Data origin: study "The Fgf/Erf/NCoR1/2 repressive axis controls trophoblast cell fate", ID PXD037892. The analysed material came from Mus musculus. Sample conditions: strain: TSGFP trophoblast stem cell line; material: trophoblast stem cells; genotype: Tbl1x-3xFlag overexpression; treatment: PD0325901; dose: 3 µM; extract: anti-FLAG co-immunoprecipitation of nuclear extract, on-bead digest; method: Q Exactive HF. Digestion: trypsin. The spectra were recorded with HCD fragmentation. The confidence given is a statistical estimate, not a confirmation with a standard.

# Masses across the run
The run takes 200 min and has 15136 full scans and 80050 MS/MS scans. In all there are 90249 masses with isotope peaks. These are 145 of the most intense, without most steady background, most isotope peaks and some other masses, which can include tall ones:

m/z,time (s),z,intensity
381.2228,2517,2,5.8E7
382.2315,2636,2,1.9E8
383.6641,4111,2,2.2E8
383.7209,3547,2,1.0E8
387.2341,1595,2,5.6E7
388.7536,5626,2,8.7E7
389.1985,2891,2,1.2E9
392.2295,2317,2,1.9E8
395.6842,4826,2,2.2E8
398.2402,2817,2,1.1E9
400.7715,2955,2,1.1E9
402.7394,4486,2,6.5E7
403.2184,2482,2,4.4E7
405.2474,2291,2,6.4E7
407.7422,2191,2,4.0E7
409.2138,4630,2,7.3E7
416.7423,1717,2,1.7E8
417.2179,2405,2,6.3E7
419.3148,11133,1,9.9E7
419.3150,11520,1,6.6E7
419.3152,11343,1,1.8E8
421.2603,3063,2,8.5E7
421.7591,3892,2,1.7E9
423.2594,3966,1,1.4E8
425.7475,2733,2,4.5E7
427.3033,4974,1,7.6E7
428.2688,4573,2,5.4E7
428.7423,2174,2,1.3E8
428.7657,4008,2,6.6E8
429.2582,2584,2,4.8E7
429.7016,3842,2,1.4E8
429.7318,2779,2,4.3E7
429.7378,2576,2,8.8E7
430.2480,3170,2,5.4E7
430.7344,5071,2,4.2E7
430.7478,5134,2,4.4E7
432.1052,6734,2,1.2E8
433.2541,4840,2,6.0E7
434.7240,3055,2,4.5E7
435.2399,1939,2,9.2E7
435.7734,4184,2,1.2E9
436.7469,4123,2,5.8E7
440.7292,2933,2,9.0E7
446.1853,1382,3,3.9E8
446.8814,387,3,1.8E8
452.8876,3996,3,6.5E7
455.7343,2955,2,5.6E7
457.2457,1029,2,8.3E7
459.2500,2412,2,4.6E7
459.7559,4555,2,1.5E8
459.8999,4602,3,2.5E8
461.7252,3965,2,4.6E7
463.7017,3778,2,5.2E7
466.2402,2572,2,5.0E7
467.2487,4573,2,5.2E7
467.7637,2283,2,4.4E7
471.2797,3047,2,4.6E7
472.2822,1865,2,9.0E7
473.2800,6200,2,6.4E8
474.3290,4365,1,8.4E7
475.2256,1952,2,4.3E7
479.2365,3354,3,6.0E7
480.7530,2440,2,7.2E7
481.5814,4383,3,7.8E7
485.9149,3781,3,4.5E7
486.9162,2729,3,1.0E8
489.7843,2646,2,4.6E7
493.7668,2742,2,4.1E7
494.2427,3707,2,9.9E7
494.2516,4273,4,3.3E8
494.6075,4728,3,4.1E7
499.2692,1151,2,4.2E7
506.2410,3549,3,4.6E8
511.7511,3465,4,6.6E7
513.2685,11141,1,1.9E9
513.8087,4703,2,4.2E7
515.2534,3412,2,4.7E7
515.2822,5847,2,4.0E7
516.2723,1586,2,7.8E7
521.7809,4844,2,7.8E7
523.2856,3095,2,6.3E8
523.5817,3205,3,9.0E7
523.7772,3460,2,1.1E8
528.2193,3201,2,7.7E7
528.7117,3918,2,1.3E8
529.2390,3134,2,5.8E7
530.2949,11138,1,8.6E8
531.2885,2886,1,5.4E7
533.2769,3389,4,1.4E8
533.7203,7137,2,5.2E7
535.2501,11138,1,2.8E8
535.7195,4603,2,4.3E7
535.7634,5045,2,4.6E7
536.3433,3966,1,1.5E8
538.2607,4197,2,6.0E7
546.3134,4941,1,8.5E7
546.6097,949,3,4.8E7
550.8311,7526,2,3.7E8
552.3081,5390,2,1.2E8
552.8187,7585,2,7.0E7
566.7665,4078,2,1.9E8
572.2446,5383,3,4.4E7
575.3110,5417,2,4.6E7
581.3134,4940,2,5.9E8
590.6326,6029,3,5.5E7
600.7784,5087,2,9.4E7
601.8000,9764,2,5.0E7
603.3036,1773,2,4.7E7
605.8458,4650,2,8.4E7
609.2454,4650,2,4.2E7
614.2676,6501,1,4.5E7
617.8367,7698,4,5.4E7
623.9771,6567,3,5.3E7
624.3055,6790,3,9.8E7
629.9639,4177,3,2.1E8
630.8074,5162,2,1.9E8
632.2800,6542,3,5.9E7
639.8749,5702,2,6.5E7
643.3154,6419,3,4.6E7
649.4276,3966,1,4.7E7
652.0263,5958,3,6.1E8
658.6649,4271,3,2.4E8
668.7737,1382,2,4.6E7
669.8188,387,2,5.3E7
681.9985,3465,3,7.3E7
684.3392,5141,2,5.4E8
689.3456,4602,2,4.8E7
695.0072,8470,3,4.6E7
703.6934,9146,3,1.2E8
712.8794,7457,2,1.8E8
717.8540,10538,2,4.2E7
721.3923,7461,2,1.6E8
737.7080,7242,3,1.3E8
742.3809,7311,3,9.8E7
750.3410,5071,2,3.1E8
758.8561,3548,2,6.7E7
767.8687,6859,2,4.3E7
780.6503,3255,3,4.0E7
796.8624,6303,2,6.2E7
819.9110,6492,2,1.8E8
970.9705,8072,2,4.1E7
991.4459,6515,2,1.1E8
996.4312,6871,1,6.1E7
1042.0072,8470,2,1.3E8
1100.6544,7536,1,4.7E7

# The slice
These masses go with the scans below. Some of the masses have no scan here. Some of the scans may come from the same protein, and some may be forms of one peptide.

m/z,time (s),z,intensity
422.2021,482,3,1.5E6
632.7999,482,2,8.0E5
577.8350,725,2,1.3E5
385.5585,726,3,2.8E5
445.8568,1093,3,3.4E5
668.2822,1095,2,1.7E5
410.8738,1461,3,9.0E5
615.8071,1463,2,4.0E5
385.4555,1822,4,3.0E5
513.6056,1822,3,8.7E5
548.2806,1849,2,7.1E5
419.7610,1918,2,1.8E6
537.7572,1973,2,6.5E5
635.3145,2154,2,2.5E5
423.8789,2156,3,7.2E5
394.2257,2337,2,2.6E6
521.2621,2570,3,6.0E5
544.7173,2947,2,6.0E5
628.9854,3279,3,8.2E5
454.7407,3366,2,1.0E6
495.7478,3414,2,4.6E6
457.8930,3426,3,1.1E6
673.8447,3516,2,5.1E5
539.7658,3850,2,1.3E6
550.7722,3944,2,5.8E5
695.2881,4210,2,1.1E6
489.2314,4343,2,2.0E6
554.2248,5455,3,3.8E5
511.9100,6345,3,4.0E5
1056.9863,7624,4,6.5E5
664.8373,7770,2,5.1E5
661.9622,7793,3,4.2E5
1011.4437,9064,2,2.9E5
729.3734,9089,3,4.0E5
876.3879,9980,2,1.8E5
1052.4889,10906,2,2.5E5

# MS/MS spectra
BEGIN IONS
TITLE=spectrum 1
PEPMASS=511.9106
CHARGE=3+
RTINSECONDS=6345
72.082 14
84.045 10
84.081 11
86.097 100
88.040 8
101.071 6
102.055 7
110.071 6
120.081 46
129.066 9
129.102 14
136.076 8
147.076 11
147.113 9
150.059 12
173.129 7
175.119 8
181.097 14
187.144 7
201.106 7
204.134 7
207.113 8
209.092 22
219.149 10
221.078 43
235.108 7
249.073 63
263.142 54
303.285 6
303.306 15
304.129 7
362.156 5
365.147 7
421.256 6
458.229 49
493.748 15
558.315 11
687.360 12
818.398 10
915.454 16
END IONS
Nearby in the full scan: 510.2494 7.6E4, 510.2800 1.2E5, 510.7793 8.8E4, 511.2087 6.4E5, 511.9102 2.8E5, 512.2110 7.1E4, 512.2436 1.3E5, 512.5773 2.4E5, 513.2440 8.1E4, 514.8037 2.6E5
Ranking:
1. EPSSFAPMEHVFR (99%)
Labelled peaks:
y1 175.119
y3 421.256
y4 558.315
y5 687.360
y6 818.398
y7 915.454
y7(2+) 458.229
y8(2+) 493.748
b2-18 209.092
a1 102.055
imm(V) 72.082
imm(E-18) 84.045
imm(H) 110.071
imm(F) 120.081

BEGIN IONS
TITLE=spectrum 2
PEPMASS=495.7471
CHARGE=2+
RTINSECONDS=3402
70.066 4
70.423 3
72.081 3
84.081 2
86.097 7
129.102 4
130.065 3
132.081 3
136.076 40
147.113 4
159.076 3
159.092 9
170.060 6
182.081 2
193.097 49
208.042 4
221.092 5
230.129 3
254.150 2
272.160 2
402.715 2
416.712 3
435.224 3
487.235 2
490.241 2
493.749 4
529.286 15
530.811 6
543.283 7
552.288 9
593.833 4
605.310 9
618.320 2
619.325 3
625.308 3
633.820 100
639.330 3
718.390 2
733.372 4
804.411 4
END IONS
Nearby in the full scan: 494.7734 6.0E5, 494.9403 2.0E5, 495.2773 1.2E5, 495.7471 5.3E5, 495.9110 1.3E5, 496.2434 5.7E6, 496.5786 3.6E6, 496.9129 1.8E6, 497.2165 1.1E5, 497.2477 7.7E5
Ranking:
1. WANETLEK (90%)
Labelled peaks:
y1 147.113
y5 619.325
y6 733.372
y7 804.411
y7(2+) 402.715
y1-18 129.102
a2 230.129
precursor-17(2+) 487.235
imm(K-17) 84.081
imm(L/I) 86.097
imm(W) 159.092

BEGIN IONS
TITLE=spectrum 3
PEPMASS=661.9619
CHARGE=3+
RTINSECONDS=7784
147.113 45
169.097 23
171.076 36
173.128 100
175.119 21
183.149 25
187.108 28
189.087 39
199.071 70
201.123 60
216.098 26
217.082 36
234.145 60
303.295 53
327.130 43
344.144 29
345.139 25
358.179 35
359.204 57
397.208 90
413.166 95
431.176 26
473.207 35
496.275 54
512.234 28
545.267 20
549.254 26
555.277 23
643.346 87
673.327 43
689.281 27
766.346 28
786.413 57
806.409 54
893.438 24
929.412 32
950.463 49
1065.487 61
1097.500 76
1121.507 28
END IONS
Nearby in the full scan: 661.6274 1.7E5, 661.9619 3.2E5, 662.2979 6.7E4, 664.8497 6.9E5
Ranking: no confident match

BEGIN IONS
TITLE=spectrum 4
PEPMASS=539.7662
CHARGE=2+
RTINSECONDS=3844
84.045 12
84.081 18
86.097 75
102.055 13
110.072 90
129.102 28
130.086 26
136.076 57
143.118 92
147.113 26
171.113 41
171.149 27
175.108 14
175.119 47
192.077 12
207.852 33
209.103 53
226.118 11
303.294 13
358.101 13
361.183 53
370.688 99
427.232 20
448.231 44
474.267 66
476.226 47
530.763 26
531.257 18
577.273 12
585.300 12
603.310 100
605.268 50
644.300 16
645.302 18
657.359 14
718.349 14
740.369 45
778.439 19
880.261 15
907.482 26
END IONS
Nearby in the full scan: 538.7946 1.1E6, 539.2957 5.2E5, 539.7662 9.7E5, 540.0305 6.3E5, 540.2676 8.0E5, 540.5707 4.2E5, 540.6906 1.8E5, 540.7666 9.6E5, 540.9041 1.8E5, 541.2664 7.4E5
Ranking:
1. [Gln->pyro-Glu]-QNLHEIGER (99%)
Labelled peaks:
y1 175.119
y3 361.183
y4 474.267
y5 603.310
y6 740.369
y6(2+) 370.688
y7(2+) 427.232
b4 476.226
b5 605.268
b6 718.349
y5-18 585.300
a1 84.045
a4 448.231
a5 577.273
precursor-18(2+) 530.763
precursor-17(2+) 531.257
internal IG-28 143.118
internal IG 171.113
imm(L/I) 86.097
imm(E) 102.055
imm(H) 110.072

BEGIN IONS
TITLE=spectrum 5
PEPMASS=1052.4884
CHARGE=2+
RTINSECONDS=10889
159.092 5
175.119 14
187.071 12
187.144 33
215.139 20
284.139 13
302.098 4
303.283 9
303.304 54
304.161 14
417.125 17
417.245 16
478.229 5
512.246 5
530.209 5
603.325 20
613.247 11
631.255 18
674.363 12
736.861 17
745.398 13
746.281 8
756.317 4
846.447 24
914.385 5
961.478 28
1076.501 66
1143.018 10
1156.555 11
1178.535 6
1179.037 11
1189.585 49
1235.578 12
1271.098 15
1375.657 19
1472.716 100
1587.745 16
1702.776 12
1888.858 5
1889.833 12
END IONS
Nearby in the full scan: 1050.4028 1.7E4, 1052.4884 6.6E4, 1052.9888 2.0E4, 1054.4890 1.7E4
Ranking: no confident match
Seems to contain ions of: TLGEDDPWLDDTAAWIER (2+), giving y1 175.119, b2 215.139, y2 304.161, y3 417.245, y4 603.325, b6 631.255, y5 674.363, y6 745.398, y7 846.447, b8 914.385, y8 961.478, y9 1076.501, y10 1189.585, y11 1375.657, y12 1472.716, y13 1587.745, y14 1702.776

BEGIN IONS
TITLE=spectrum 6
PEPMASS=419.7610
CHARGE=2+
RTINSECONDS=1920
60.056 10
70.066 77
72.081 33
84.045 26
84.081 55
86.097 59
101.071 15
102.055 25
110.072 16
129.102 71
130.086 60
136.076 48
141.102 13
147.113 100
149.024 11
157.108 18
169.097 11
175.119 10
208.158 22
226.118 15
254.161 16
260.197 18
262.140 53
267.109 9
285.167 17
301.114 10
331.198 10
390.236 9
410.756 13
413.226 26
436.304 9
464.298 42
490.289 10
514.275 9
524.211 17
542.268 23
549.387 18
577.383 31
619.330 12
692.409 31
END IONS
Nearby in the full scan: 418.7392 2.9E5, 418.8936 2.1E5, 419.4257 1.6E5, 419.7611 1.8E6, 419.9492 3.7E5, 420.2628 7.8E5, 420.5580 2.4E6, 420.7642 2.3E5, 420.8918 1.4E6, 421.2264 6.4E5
Ranking:
1. RPPLLDK (99%)
Labelled peaks:
y1 147.113
y2 262.140
b2 254.161
b4 464.298
b5 577.383
b6 692.409
y1-18 129.102
y1-17 130.086
a4 436.304
a5 549.387
precursor-18(2+) 410.756
imm(P) 70.066
imm(K-17) 84.081
imm(L/I) 86.097

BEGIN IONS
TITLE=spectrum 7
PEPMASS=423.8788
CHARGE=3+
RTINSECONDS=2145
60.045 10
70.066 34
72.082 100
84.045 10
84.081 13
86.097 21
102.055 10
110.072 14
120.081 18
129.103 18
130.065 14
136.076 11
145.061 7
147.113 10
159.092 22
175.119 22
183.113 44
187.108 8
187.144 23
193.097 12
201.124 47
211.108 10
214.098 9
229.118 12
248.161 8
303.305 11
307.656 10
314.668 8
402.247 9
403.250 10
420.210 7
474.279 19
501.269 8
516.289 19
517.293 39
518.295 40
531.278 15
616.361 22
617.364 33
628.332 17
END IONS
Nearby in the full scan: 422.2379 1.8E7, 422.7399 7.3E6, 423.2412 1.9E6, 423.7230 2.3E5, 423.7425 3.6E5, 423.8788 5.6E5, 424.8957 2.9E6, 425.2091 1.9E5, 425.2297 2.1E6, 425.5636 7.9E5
Ranking:
1. SGGGHFVPPGETK (90%)
Labelled peaks:
y1 147.113
y2 248.161
y5 531.278
y6 628.332
y6(2+) 314.668
b2 145.061
y1-18 129.103
a1 60.045
imm(P) 70.066
imm(V) 72.082
imm(E-18) 84.045
imm(K-17) 84.081
imm(E) 102.055
imm(H) 110.072
imm(F) 120.081

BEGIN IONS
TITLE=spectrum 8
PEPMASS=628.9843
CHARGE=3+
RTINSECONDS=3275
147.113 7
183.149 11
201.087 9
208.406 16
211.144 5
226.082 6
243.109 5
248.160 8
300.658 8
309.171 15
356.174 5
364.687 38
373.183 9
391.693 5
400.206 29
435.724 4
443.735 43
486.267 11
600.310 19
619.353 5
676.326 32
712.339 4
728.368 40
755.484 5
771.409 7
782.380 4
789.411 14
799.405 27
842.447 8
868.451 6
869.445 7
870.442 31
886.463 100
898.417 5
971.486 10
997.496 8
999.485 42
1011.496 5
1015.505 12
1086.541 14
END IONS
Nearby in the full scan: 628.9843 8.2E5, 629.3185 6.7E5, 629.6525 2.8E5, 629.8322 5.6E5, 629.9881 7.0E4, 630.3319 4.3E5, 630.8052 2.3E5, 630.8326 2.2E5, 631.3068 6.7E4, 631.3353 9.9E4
Ranking:
1. RSELNQAAEPLGNQETK (99%)
Labelled peaks:
y1 147.113
y2 248.160
y6 676.326
y7 789.411
y8 886.463
y8(2+) 443.735
y9 1015.505
y10 1086.541
b3 373.183
b4 486.267
b5 600.310
b5(2+) 300.658
b6 728.368
b6(2+) 364.687
b7 799.405
b7(2+) 400.206
b8 870.442
b8(2+) 435.724
b9 999.485
y8-18 868.451
y9-18 997.496
b6-17(2+) 356.174
b7-17 782.380
b7-17(2+) 391.693
a7 771.409
a8 842.447
a9 971.486
internal PL-28 183.149
internal AE 201.087
internal PL 211.144
internal NQ 243.109

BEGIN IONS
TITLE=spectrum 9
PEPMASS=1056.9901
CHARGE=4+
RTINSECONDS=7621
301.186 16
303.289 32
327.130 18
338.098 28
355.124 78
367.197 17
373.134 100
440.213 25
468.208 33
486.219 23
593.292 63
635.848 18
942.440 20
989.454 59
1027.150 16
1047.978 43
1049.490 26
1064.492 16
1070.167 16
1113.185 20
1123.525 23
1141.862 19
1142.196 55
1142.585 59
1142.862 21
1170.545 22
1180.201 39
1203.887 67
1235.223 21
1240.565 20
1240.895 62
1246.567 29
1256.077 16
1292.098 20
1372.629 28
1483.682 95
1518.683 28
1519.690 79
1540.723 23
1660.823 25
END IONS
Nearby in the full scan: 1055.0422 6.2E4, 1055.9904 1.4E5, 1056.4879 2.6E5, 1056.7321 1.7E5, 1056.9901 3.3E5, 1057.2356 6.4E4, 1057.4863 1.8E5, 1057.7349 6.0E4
Ranking:
1. ENEIQADSEQLPESAAHEFPENEENDKPVAEEDELLK at M+2 (85%)
2. none of these (15%)
Labelled peaks:
y10 1142.585
y11(2+) 635.848
y18(2+) 1049.490
y21(2+) 1256.077
y26(3+) 989.454
y27(3+) 1027.150
y30(3+) 1141.862
y31(3+) 1180.201
y32(3+) 1203.887
y33(3+) 1246.567
b3 373.134
b4 486.219
b3-18 355.124
b4-18 468.208
y30(3+) M+1 1142.196

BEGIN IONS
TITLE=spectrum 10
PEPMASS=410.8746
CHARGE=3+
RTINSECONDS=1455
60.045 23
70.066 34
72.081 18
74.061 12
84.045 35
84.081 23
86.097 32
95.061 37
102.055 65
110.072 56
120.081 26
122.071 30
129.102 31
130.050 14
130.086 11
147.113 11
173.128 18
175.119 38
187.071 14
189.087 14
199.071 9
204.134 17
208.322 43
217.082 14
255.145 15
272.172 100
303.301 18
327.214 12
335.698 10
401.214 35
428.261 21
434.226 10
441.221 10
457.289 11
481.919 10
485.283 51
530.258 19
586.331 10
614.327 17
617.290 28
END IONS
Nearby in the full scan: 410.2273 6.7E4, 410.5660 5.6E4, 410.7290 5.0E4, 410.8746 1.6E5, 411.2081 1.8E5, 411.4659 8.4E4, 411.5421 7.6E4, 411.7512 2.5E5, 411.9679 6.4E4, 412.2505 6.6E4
Ranking:
1. RLGTGESEEPR (99%)
Labelled peaks:
y1 175.119
y2 272.172
y3 401.214
y4 530.258
y5 617.290
b3 327.214
b4 428.261
b5 485.283
b6 614.327
y2-17 255.145
a5 457.289
a6 586.331
internal GE 187.071
internal ES-28 189.087
internal ES-18 199.071
internal ES 217.082
imm(S) 60.045
imm(P) 70.066
imm(T) 74.061
imm(E-18) 84.045
imm(L/I) 86.097
imm(E) 102.055

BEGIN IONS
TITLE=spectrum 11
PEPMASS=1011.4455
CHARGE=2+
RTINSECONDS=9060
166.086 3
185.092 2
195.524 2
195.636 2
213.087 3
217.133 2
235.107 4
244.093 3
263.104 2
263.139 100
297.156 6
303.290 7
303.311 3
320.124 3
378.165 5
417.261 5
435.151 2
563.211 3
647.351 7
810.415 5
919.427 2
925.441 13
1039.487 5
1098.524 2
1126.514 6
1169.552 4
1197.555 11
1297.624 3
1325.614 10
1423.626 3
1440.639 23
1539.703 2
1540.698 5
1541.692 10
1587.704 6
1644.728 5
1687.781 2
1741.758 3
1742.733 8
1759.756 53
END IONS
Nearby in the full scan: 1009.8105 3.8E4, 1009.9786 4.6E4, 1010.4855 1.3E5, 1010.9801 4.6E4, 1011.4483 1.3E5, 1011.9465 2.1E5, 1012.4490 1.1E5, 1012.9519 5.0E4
Ranking:
1. RFITEYDNSAQDFGDPF (99%)
Labelled peaks:
y1 166.086
y2 263.139
y3 378.165
b3 417.261
b5 647.351
b6 810.415
b7 925.441
b8 1039.487
b9 1126.514
b10 1197.555
b11 1325.614
b12 1440.639
b13 1587.704
b14 1644.728
b15 1759.756
b15-18 1741.758
b15-17 1742.733
a9 1098.524
a10 1169.552
a11 1297.624
internal DP-28 185.092
internal DP 213.087
internal DF-28 235.107
internal QD 244.093
internal DF 263.104
internal DFG 320.124
internal DFGD 435.151

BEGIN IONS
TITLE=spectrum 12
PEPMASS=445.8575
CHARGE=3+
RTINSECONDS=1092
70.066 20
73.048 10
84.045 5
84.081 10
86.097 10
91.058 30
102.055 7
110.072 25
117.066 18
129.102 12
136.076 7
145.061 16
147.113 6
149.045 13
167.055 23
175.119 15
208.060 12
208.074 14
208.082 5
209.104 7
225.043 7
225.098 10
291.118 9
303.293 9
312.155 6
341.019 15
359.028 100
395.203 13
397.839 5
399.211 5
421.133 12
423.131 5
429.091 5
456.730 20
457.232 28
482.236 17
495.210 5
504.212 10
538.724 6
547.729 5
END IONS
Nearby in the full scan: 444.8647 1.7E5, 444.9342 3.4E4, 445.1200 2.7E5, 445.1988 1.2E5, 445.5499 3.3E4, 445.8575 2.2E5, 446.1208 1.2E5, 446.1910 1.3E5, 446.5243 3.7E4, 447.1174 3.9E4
Ranking:
1. SGPSHSGDESGYR (99%)
Labelled peaks:
y1 175.119
y3 395.203
y4 482.236
y9(2+) 504.212
y10(2+) 547.729
y11(3+) 397.839
b2 145.061
y9-18(2+) 495.210
y10-18(2+) 538.724
a2 117.066
imm(P) 70.066
imm(E-18) 84.045
imm(E) 102.055
imm(H) 110.072
imm(Y) 136.076

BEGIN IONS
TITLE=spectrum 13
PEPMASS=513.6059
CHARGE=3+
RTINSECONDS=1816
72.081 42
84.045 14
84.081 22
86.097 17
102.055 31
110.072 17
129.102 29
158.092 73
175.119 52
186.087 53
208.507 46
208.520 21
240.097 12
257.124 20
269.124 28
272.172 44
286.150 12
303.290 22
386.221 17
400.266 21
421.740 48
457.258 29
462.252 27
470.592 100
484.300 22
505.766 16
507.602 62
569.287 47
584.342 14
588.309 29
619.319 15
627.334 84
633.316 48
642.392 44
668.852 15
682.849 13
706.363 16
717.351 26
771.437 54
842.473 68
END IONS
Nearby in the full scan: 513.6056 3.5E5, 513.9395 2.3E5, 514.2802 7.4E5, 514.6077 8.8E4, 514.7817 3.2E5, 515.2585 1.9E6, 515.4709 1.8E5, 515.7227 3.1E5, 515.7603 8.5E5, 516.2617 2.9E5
Ranking:
1. ERPRPSVEGEQVR (99%)
Labelled peaks:
y1 175.119
y5 588.309
y6 717.351
y11(2+) 627.334
y12(3+) 470.592
b2 286.150
b10(2+) 569.287
b11(2+) 633.316
b12(2+) 682.849
y1-17 158.092
b2-17 269.124
b6-17 706.363
a1 102.055
precursor-18(3+) 507.602
imm(V) 72.081
imm(E-18) 84.045

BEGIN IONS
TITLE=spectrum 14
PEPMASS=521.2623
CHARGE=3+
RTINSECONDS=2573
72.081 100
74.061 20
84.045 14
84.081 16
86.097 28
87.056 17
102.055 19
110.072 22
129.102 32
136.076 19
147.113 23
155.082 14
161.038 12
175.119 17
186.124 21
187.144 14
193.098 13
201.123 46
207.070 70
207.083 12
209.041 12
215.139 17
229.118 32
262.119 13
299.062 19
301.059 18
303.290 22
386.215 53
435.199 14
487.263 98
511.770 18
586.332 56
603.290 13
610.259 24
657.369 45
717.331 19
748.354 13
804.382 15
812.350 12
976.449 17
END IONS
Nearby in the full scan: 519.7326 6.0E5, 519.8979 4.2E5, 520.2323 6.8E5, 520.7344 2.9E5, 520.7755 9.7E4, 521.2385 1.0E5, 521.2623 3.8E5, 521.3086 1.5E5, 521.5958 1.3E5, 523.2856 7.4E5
Ranking:
1. GYRPENSTAVTGGPR (99%)
Labelled peaks:
y1 175.119
y4 386.215
y5 487.263
y6 586.332
y7 657.369
b5 603.290
b6 717.331
b9 976.449
a2 193.098
internal GP 155.082
internal VT 201.123
imm(V) 72.081
imm(T) 74.061
imm(E-18) 84.045
imm(N) 87.056
imm(E) 102.055
imm(Y) 136.076

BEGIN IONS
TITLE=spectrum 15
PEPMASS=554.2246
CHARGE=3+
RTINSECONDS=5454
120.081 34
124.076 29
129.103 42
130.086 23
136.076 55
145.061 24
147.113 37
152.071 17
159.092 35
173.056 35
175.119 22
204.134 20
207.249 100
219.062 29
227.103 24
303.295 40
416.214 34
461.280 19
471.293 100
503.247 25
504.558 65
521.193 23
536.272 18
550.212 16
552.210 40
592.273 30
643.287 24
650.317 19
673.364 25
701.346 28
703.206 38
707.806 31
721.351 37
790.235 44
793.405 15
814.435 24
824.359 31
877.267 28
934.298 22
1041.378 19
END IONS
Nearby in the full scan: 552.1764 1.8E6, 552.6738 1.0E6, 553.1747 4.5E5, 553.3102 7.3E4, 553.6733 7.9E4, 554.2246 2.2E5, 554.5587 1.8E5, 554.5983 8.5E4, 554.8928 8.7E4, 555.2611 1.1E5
Ranking:
1. C[Methylthio]PEC[Methylthio]GQHLDDPNLK (90%)
Labelled peaks:
y1 147.113
y4 471.293
y6 701.346
y7 814.435
y11(2+) 643.287
y12(2+) 707.806
y13(3+) 504.558
y1-18 129.103
y1-17 130.086
a2 219.062

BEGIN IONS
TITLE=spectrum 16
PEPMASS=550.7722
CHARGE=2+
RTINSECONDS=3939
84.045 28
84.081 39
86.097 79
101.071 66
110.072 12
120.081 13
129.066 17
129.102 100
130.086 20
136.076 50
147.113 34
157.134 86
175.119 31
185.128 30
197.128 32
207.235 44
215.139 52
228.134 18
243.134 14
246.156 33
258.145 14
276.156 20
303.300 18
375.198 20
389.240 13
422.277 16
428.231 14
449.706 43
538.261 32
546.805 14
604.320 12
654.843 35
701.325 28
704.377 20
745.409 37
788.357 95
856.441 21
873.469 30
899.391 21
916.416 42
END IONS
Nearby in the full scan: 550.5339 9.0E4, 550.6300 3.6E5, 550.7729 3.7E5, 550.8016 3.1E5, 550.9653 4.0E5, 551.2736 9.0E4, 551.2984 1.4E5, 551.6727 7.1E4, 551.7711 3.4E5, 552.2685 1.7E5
Ranking:
1. ALQSYYEAR (99%)
Labelled peaks:
y1 175.119
y2 246.156
y3 375.198
y4 538.261
y5 701.325
y6 788.357
y7 916.416
b2 185.128
y7-17 899.391
y7-18(2+) 449.706
a2 157.134
imm(E-18) 84.045
imm(L/I) 86.097
imm(Q) 101.071
imm(Y) 136.076

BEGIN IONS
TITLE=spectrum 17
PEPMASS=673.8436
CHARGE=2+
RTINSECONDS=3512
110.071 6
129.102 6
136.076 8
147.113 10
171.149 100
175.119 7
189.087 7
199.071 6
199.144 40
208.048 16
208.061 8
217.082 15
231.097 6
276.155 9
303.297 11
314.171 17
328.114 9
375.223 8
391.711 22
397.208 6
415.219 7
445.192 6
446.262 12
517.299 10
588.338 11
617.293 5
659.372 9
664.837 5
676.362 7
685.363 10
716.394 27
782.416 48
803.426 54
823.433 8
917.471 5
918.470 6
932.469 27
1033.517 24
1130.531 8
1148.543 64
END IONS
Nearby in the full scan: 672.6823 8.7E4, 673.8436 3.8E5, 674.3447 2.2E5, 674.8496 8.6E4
Ranking:
1. VVDTESGAAAAVEK (99%)
Labelled peaks:
y1 147.113
y2 276.155
y3 375.223
y4 446.262
y5 517.299
y6 588.338
y7 659.372
y8 716.394
y9 803.426
y10 932.469
y11 1033.517
y12 1148.543
b2 199.144
b3 314.171
b4 415.219
y1-18 129.102
y12-18 1130.531
b4-18 397.208
a2 171.149
precursor-18(2+) 664.837
internal DT-28 189.087
internal DT-18 199.071
internal DT 217.082
internal TE 231.097
internal VDTE 445.192

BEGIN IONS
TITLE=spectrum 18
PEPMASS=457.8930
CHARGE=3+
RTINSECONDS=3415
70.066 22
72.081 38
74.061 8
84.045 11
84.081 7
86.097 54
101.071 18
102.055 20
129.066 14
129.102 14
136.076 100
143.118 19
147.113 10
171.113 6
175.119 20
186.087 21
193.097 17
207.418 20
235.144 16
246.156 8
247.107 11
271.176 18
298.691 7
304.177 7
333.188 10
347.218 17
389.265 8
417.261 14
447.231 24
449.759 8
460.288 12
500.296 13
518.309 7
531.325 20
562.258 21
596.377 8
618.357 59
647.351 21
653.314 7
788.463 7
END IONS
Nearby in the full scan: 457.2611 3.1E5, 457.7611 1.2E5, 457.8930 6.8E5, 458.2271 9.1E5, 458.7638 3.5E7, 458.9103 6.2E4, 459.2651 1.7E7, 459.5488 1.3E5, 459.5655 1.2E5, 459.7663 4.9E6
Ranking:
1. RFITEYDNSAR (99%)
Labelled peaks:
y1 175.119
y2 246.156
y3 333.188
y4 447.231
y5 562.258
b2 304.177
b3 417.261
b4 518.309
b5 647.351
b4-18 500.296
a3 389.265
imm(T) 74.061
imm(E-18) 84.045
imm(L/I) 86.097
imm(E) 102.055
imm(Y) 136.076

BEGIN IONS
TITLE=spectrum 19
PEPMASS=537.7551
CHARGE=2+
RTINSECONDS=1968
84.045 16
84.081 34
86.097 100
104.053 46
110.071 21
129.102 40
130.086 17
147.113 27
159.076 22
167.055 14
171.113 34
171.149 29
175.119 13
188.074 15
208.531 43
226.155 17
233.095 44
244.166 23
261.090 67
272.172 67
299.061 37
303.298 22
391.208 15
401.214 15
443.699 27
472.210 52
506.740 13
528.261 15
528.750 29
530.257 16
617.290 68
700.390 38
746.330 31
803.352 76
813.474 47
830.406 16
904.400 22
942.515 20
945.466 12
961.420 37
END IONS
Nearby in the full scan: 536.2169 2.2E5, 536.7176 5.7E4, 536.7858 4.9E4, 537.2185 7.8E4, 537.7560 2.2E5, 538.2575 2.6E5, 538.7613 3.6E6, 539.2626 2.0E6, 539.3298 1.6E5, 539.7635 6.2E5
Compared with scan 10, the neutral mass is about 156.11 Da lighter. The peaks in common include scan 10's y1, y2, y3, y4 and y5. Moved by the same mass: scan 10's b3 to 171.113 (b2 here).
Ranking:
1. LGTGESEEPR (99%)
Labelled peaks:
y1 175.119
y2 272.172
y3 401.214
y4 530.257
y5 617.290
y6 746.330
y8 904.400
y9 961.420
b2 171.113
y8-18(2+) 443.699
y9-18(2+) 472.210
a3 244.166
precursor-18(2+) 528.750
internal GT 159.076
imm(E-18) 84.045
imm(L/I) 86.097

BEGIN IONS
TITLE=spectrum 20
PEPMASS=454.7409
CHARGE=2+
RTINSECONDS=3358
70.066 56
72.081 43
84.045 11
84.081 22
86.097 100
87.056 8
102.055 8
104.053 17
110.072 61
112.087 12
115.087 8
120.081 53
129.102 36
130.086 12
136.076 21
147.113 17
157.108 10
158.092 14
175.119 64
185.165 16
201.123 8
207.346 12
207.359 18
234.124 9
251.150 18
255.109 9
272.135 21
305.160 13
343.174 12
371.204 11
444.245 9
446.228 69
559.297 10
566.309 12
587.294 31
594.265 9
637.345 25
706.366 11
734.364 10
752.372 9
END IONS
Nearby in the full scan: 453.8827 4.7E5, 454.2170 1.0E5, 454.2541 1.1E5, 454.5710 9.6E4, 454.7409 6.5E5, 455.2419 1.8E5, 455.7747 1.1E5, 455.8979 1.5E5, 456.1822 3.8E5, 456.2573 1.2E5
Ranking:
1. RDAPFFR (99%)
Labelled peaks:
y1 175.119
y4 566.309
y5 637.345
y6 752.372
b2 272.135
b3 343.174
b5 587.294
b6 734.364
y1-18 157.108
y1-17 158.092
y2-17 305.160
b2-17 255.109
a5 559.297
a6 706.366
precursor-17(2+) 446.228
imm(P) 70.066
imm(R-17) 112.087
imm(F) 120.081

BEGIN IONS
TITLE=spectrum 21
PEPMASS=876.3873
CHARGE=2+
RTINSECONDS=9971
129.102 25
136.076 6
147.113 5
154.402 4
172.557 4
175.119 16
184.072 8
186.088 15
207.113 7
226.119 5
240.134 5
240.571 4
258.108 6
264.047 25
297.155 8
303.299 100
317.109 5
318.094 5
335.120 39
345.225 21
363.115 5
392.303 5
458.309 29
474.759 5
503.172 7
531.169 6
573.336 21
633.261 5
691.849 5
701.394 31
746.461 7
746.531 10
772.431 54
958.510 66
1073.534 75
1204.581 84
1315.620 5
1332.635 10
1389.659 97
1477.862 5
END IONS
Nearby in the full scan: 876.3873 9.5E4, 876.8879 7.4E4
Ranking:
1. GC[Methylthio]GVGQMDWAQDLGLR (99%)
Labelled peaks:
y1 175.119
y3 345.225
y4 458.309
y5 573.336
y6 701.394
y7 772.431
y8 958.510
y9 1073.534
y10 1204.581
y11 1332.635
y12 1389.659
b3 264.047
b4 363.115
y11-17 1315.620
b6-17 531.169
a4 335.120
internal GQ 186.088

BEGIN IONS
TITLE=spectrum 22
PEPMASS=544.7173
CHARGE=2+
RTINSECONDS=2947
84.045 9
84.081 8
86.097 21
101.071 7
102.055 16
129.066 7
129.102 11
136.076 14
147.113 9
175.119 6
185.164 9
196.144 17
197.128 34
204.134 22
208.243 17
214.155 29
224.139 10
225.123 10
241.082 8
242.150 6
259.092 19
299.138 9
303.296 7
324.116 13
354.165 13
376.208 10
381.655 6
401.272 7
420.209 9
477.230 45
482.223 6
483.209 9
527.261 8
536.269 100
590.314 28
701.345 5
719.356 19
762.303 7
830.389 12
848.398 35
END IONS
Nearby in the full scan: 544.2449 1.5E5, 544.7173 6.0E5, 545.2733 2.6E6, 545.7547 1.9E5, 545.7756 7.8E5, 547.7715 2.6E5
Ranking:
1. YYSHVDC[Methylthio]R (90%)
Labelled peaks:
y1 175.119
y2 324.116
y6 762.303
y6(2+) 381.655
a2 299.138
imm(Y) 136.076

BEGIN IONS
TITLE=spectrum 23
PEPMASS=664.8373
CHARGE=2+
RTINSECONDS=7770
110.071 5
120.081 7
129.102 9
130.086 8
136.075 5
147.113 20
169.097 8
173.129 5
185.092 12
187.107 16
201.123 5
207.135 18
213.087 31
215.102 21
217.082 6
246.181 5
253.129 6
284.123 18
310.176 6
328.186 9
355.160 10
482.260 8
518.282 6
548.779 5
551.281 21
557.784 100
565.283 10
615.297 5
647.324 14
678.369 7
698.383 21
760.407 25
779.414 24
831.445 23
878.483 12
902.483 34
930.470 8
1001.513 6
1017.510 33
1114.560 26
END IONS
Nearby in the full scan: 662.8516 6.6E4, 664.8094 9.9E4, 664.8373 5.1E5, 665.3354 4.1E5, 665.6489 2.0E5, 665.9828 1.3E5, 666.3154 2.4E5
Ranking:
1. VDPDAALEELEK (90%)
Labelled peaks:
y1 147.113
y4 518.282
y5 647.324
y6 760.407
y7 831.445
y8 902.483
y9 1017.510
y10 1114.560
y10(2+) 557.784
y11(2+) 615.297
b2 215.102
y1-18 129.102
y1-17 130.086
y10-18(2+) 548.779
a2 187.107
internal DP-28 185.092
internal DP 213.087
internal PDA 284.123
internal PDAA 355.160

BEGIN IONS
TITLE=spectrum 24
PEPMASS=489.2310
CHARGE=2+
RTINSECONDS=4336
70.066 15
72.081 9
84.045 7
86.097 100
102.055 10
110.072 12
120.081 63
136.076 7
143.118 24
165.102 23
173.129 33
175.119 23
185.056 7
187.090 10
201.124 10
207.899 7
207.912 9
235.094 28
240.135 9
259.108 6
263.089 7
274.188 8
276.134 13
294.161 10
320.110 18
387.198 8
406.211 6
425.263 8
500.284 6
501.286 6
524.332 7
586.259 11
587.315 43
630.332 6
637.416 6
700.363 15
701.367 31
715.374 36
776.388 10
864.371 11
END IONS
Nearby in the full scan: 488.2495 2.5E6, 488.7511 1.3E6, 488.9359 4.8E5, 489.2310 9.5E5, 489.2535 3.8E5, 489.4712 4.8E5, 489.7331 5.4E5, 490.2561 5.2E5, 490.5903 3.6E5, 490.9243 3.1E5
Ranking:
1. LC[Methylthio]GAPSEVR (99%)
Labelled peaks:
y1 175.119
y2 274.188
y5 587.315
y5(2+) 294.161
y7 715.374
y8 864.371
b2 263.089
b3 320.110
a2 235.094
imm(P) 70.066
imm(V) 72.081
imm(E-18) 84.045
imm(L/I) 86.097
imm(E) 102.055

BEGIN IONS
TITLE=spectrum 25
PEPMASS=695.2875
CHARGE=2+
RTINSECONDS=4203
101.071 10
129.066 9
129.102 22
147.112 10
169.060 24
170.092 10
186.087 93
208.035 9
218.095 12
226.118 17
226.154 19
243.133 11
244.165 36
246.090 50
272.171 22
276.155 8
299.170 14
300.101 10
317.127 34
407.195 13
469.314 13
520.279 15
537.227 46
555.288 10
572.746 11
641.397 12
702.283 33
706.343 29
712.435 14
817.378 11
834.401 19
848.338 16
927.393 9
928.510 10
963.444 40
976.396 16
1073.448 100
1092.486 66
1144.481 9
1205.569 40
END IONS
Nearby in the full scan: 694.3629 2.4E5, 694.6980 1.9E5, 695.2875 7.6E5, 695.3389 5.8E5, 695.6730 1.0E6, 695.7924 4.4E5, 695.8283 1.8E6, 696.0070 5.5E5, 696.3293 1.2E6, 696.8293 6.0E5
Ranking:
1. NMAPGAGC[Methylthio]SPGEPR (90%)
Labelled peaks:
y2 272.171
y5 555.288
y8 848.338
y10 976.396
y11 1073.448
y11(2+) 537.227
y12 1144.481
y12(2+) 572.746
b2 246.090
b3 317.127
b3-17 300.101
a2 218.095
internal APG 226.118
Probably mixed in: GQIEEQGELMEK (2+), giving y1 147.112, b2 186.087, y2 276.155, b3 299.170, y3 407.195, y4 520.279, y6 706.343, y7 834.401, y8 963.444, y9 1092.486, y10 1205.569

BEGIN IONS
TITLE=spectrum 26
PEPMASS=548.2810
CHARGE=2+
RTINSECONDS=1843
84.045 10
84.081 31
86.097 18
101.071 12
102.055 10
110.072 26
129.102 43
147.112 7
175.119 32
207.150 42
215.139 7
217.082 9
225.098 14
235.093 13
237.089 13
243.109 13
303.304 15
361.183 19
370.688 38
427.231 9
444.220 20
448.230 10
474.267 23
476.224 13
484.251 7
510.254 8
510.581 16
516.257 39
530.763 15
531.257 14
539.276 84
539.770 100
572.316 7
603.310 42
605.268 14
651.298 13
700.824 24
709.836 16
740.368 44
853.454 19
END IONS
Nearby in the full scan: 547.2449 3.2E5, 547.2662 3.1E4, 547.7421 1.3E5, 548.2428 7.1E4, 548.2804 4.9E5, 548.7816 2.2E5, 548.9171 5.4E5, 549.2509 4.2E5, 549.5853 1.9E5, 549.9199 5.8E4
Against scan 4, the neutral mass is about 17.03 Da heavier. Shared peaks include that scan's y1, y3, y4, y5, y6, y6(2+) and y7(2+).
Ranking:
1. QNLHEIGER (99%)
Labelled peaks:
y1 175.119
y3 361.183
y4 474.267
y5 603.310
y6 740.368
y6(2+) 370.688
y7 853.454
y7(2+) 427.231
y8(2+) 484.251
b2 243.109
b2-18 225.098
b4-17 476.224
b5-17 605.268
a1 101.071
precursor-18(2+) 539.276
precursor-17(2+) 539.770
imm(E-18) 84.045
imm(L/I) 86.097
imm(E) 102.055
imm(H) 110.072

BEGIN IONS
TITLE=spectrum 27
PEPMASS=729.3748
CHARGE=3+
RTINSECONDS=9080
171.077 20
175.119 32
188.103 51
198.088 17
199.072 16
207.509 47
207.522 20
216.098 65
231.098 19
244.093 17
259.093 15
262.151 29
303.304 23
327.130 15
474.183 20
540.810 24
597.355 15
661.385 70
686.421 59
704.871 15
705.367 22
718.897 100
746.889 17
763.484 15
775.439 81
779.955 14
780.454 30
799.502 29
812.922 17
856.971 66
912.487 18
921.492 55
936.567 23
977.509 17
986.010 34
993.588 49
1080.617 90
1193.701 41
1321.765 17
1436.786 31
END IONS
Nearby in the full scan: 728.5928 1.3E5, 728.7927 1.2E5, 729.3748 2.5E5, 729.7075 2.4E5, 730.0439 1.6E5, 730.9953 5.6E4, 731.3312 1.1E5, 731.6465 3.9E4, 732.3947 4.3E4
Ranking:
1. NTEEYIDGALSGHLGEVLIR (99%)
Labelled peaks:
y1 175.119
y6 686.421
y7 799.502
y8 936.567
y9 993.588
y10 1080.617
y10(2+) 540.810
y11 1193.701
y11(2+) 597.355
y13 1321.765
y13(2+) 661.385
y14 1436.786
y14(2+) 718.897
y15(2+) 775.439
y16(2+) 856.971
y17(2+) 921.492
y18(2+) 986.010
b2 216.098
b4 474.183
y17-18(2+) 912.487
y18-17(2+) 977.509
b2-18 198.088
b2-17 199.072
b3-18 327.130
a2 188.103
internal TE 231.098
internal DGA 244.093
internal EE 259.093

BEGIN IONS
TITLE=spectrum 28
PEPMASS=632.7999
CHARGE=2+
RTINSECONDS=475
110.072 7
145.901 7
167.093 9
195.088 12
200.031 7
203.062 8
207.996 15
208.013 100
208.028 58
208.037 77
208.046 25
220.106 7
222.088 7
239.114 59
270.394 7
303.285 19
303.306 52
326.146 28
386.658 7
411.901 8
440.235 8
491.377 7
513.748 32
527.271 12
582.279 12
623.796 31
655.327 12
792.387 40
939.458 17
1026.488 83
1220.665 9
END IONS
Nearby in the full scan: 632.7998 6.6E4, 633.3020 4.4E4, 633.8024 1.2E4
Ranking:
1. THSFHQSQHR (99%)
Labelled peaks:
y3 440.235
y4 527.271
y5 655.327
y6 792.387
y7 939.458
y8 1026.488
y8(2+) 513.748
y9(2+) 582.279
b2 239.114
b3 326.146
precursor-18(2+) 623.796
imm(H) 110.072

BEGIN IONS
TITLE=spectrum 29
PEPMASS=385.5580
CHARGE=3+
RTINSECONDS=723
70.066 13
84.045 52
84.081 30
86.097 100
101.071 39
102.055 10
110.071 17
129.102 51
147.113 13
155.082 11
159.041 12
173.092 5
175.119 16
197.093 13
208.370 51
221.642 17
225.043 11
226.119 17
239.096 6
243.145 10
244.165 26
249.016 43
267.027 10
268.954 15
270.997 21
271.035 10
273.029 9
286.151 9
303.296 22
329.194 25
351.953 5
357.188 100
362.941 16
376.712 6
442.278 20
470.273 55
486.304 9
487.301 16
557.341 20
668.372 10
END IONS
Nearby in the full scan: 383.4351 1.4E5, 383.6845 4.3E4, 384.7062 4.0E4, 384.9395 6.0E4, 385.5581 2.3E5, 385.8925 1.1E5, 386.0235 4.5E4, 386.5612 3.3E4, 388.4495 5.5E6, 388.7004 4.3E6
Ranking:
1. REAIQANKPK (99%)
Labelled peaks:
y1 147.113
y2 244.165
y4 486.304
y5 557.341
b2 286.151
b3 357.188
b4 470.273
y1-18 129.102
y6-17 668.372
a3 329.194
a4 442.278
internal NK 243.145
imm(P) 70.066
imm(E-18) 84.045
imm(K-17) 84.081
imm(L/I) 86.097
imm(Q) 101.071
imm(E) 102.055

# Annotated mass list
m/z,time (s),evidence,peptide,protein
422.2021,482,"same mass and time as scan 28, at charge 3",THSFHQSQHR,Pphln1
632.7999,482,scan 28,THSFHQSQHR,Pphln1
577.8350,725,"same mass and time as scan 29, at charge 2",REAIQANKPK,Utp14a
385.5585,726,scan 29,REAIQANKPK,Utp14a
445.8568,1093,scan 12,SGPSHSGDESGYR,Pphln1
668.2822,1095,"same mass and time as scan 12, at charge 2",SGPSHSGDESGYR,Pphln1
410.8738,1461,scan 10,RLGTGESEEPR,Tnks1bp1
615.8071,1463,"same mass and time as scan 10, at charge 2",RLGTGESEEPR,Tnks1bp1
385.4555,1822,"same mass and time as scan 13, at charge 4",ERPRPSVEGEQVR,Utp14a
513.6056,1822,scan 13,ERPRPSVEGEQVR,Utp14a
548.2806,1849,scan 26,QNLHEIGER,Pphln1
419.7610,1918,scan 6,RPPLLDK,Pphln1
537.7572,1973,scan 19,LGTGESEEPR,Tnks1bp1
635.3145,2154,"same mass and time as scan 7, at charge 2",SGGGHFVPPGETK,Tnks1bp1
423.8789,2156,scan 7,SGGGHFVPPGETK,Tnks1bp1
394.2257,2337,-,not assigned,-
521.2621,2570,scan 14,GYRPENSTAVTGGPR,Ascc2
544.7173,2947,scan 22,YYSHVDC[Methylthio]R,Pphln1
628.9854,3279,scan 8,RSELNQAAEPLGNQETK,Utp14a
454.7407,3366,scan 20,RDAPFFR,Pphln1
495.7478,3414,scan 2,WANETLEK,Pphln1
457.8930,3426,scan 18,RFITEYDNSAR,Pphln1
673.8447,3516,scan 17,VVDTESGAAAAVEK,Dnmt1
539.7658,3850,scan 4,[Gln->pyro-Glu]-QNLHEIGER,Pphln1
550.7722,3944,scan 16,ALQSYYEAR,Utp14a (or a close relative)
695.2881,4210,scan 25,NMAPGAGC[Methylthio]SPGEPR,Tnks1bp1
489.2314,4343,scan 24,LC[Methylthio]GAPSEVR,Tnks1bp1
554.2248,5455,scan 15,C[Methylthio]PEC[Methylthio]GQHLDDPNLK,Dnmt1
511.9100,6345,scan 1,EPSSFAPMEHVFR,Utp14a
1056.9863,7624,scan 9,ENEIQADSEQLPESAAHEFPENEENDKPVAEEDELLK at M+2,Utp14a
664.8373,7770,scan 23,VDPDAALEELEK,Utp14a
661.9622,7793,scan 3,not assigned,-
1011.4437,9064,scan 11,RFITEYDNSAQDFGDPF,a variant or close relative of Pphln1
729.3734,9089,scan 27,NTEEYIDGALSGHLGEVLIR,Snrpf
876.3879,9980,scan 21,GC[Methylthio]GVGQMDWAQDLGLR,Tnks1bp1
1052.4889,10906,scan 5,not assigned,-

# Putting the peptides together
- Scans 1, 8, 9, 13, 16, 23 and 29: 7 peptides of U3 small nucleolar RNA-associated protein 14 homolog A (Utp14a, Q640M1). These scans cover residues 164-176, 232-240, 274-285, 384-420, 431-447, 526-538 and 610-619 of its 767 residues. 1 of the peptides could also come from a close relative.
- Scans 2, 4, 6, 11, 12, 18, 20, 22, 26 and 28: 9 peptides of Periphilin-1 (Pphln1, Q8K2H1) or of its close relatives.
- Scans 7, 10, 19, 21, 24 and 25: 6 peptides of 182 kDa tankyrase-1-binding protein (Tnks1bp1, P58871). These scans cover residues 1136-1148, 1201-1211, 1282-1295, 1326-1341 and 1345-1353 of its 1720 residues.
- Scans 15 and 17: 2 peptides of DNA (cytosine-5)-methyltransferase 1 (Dnmt1, P13864). These scans cover residues 203-216 and 359-372 of its 1620 residues.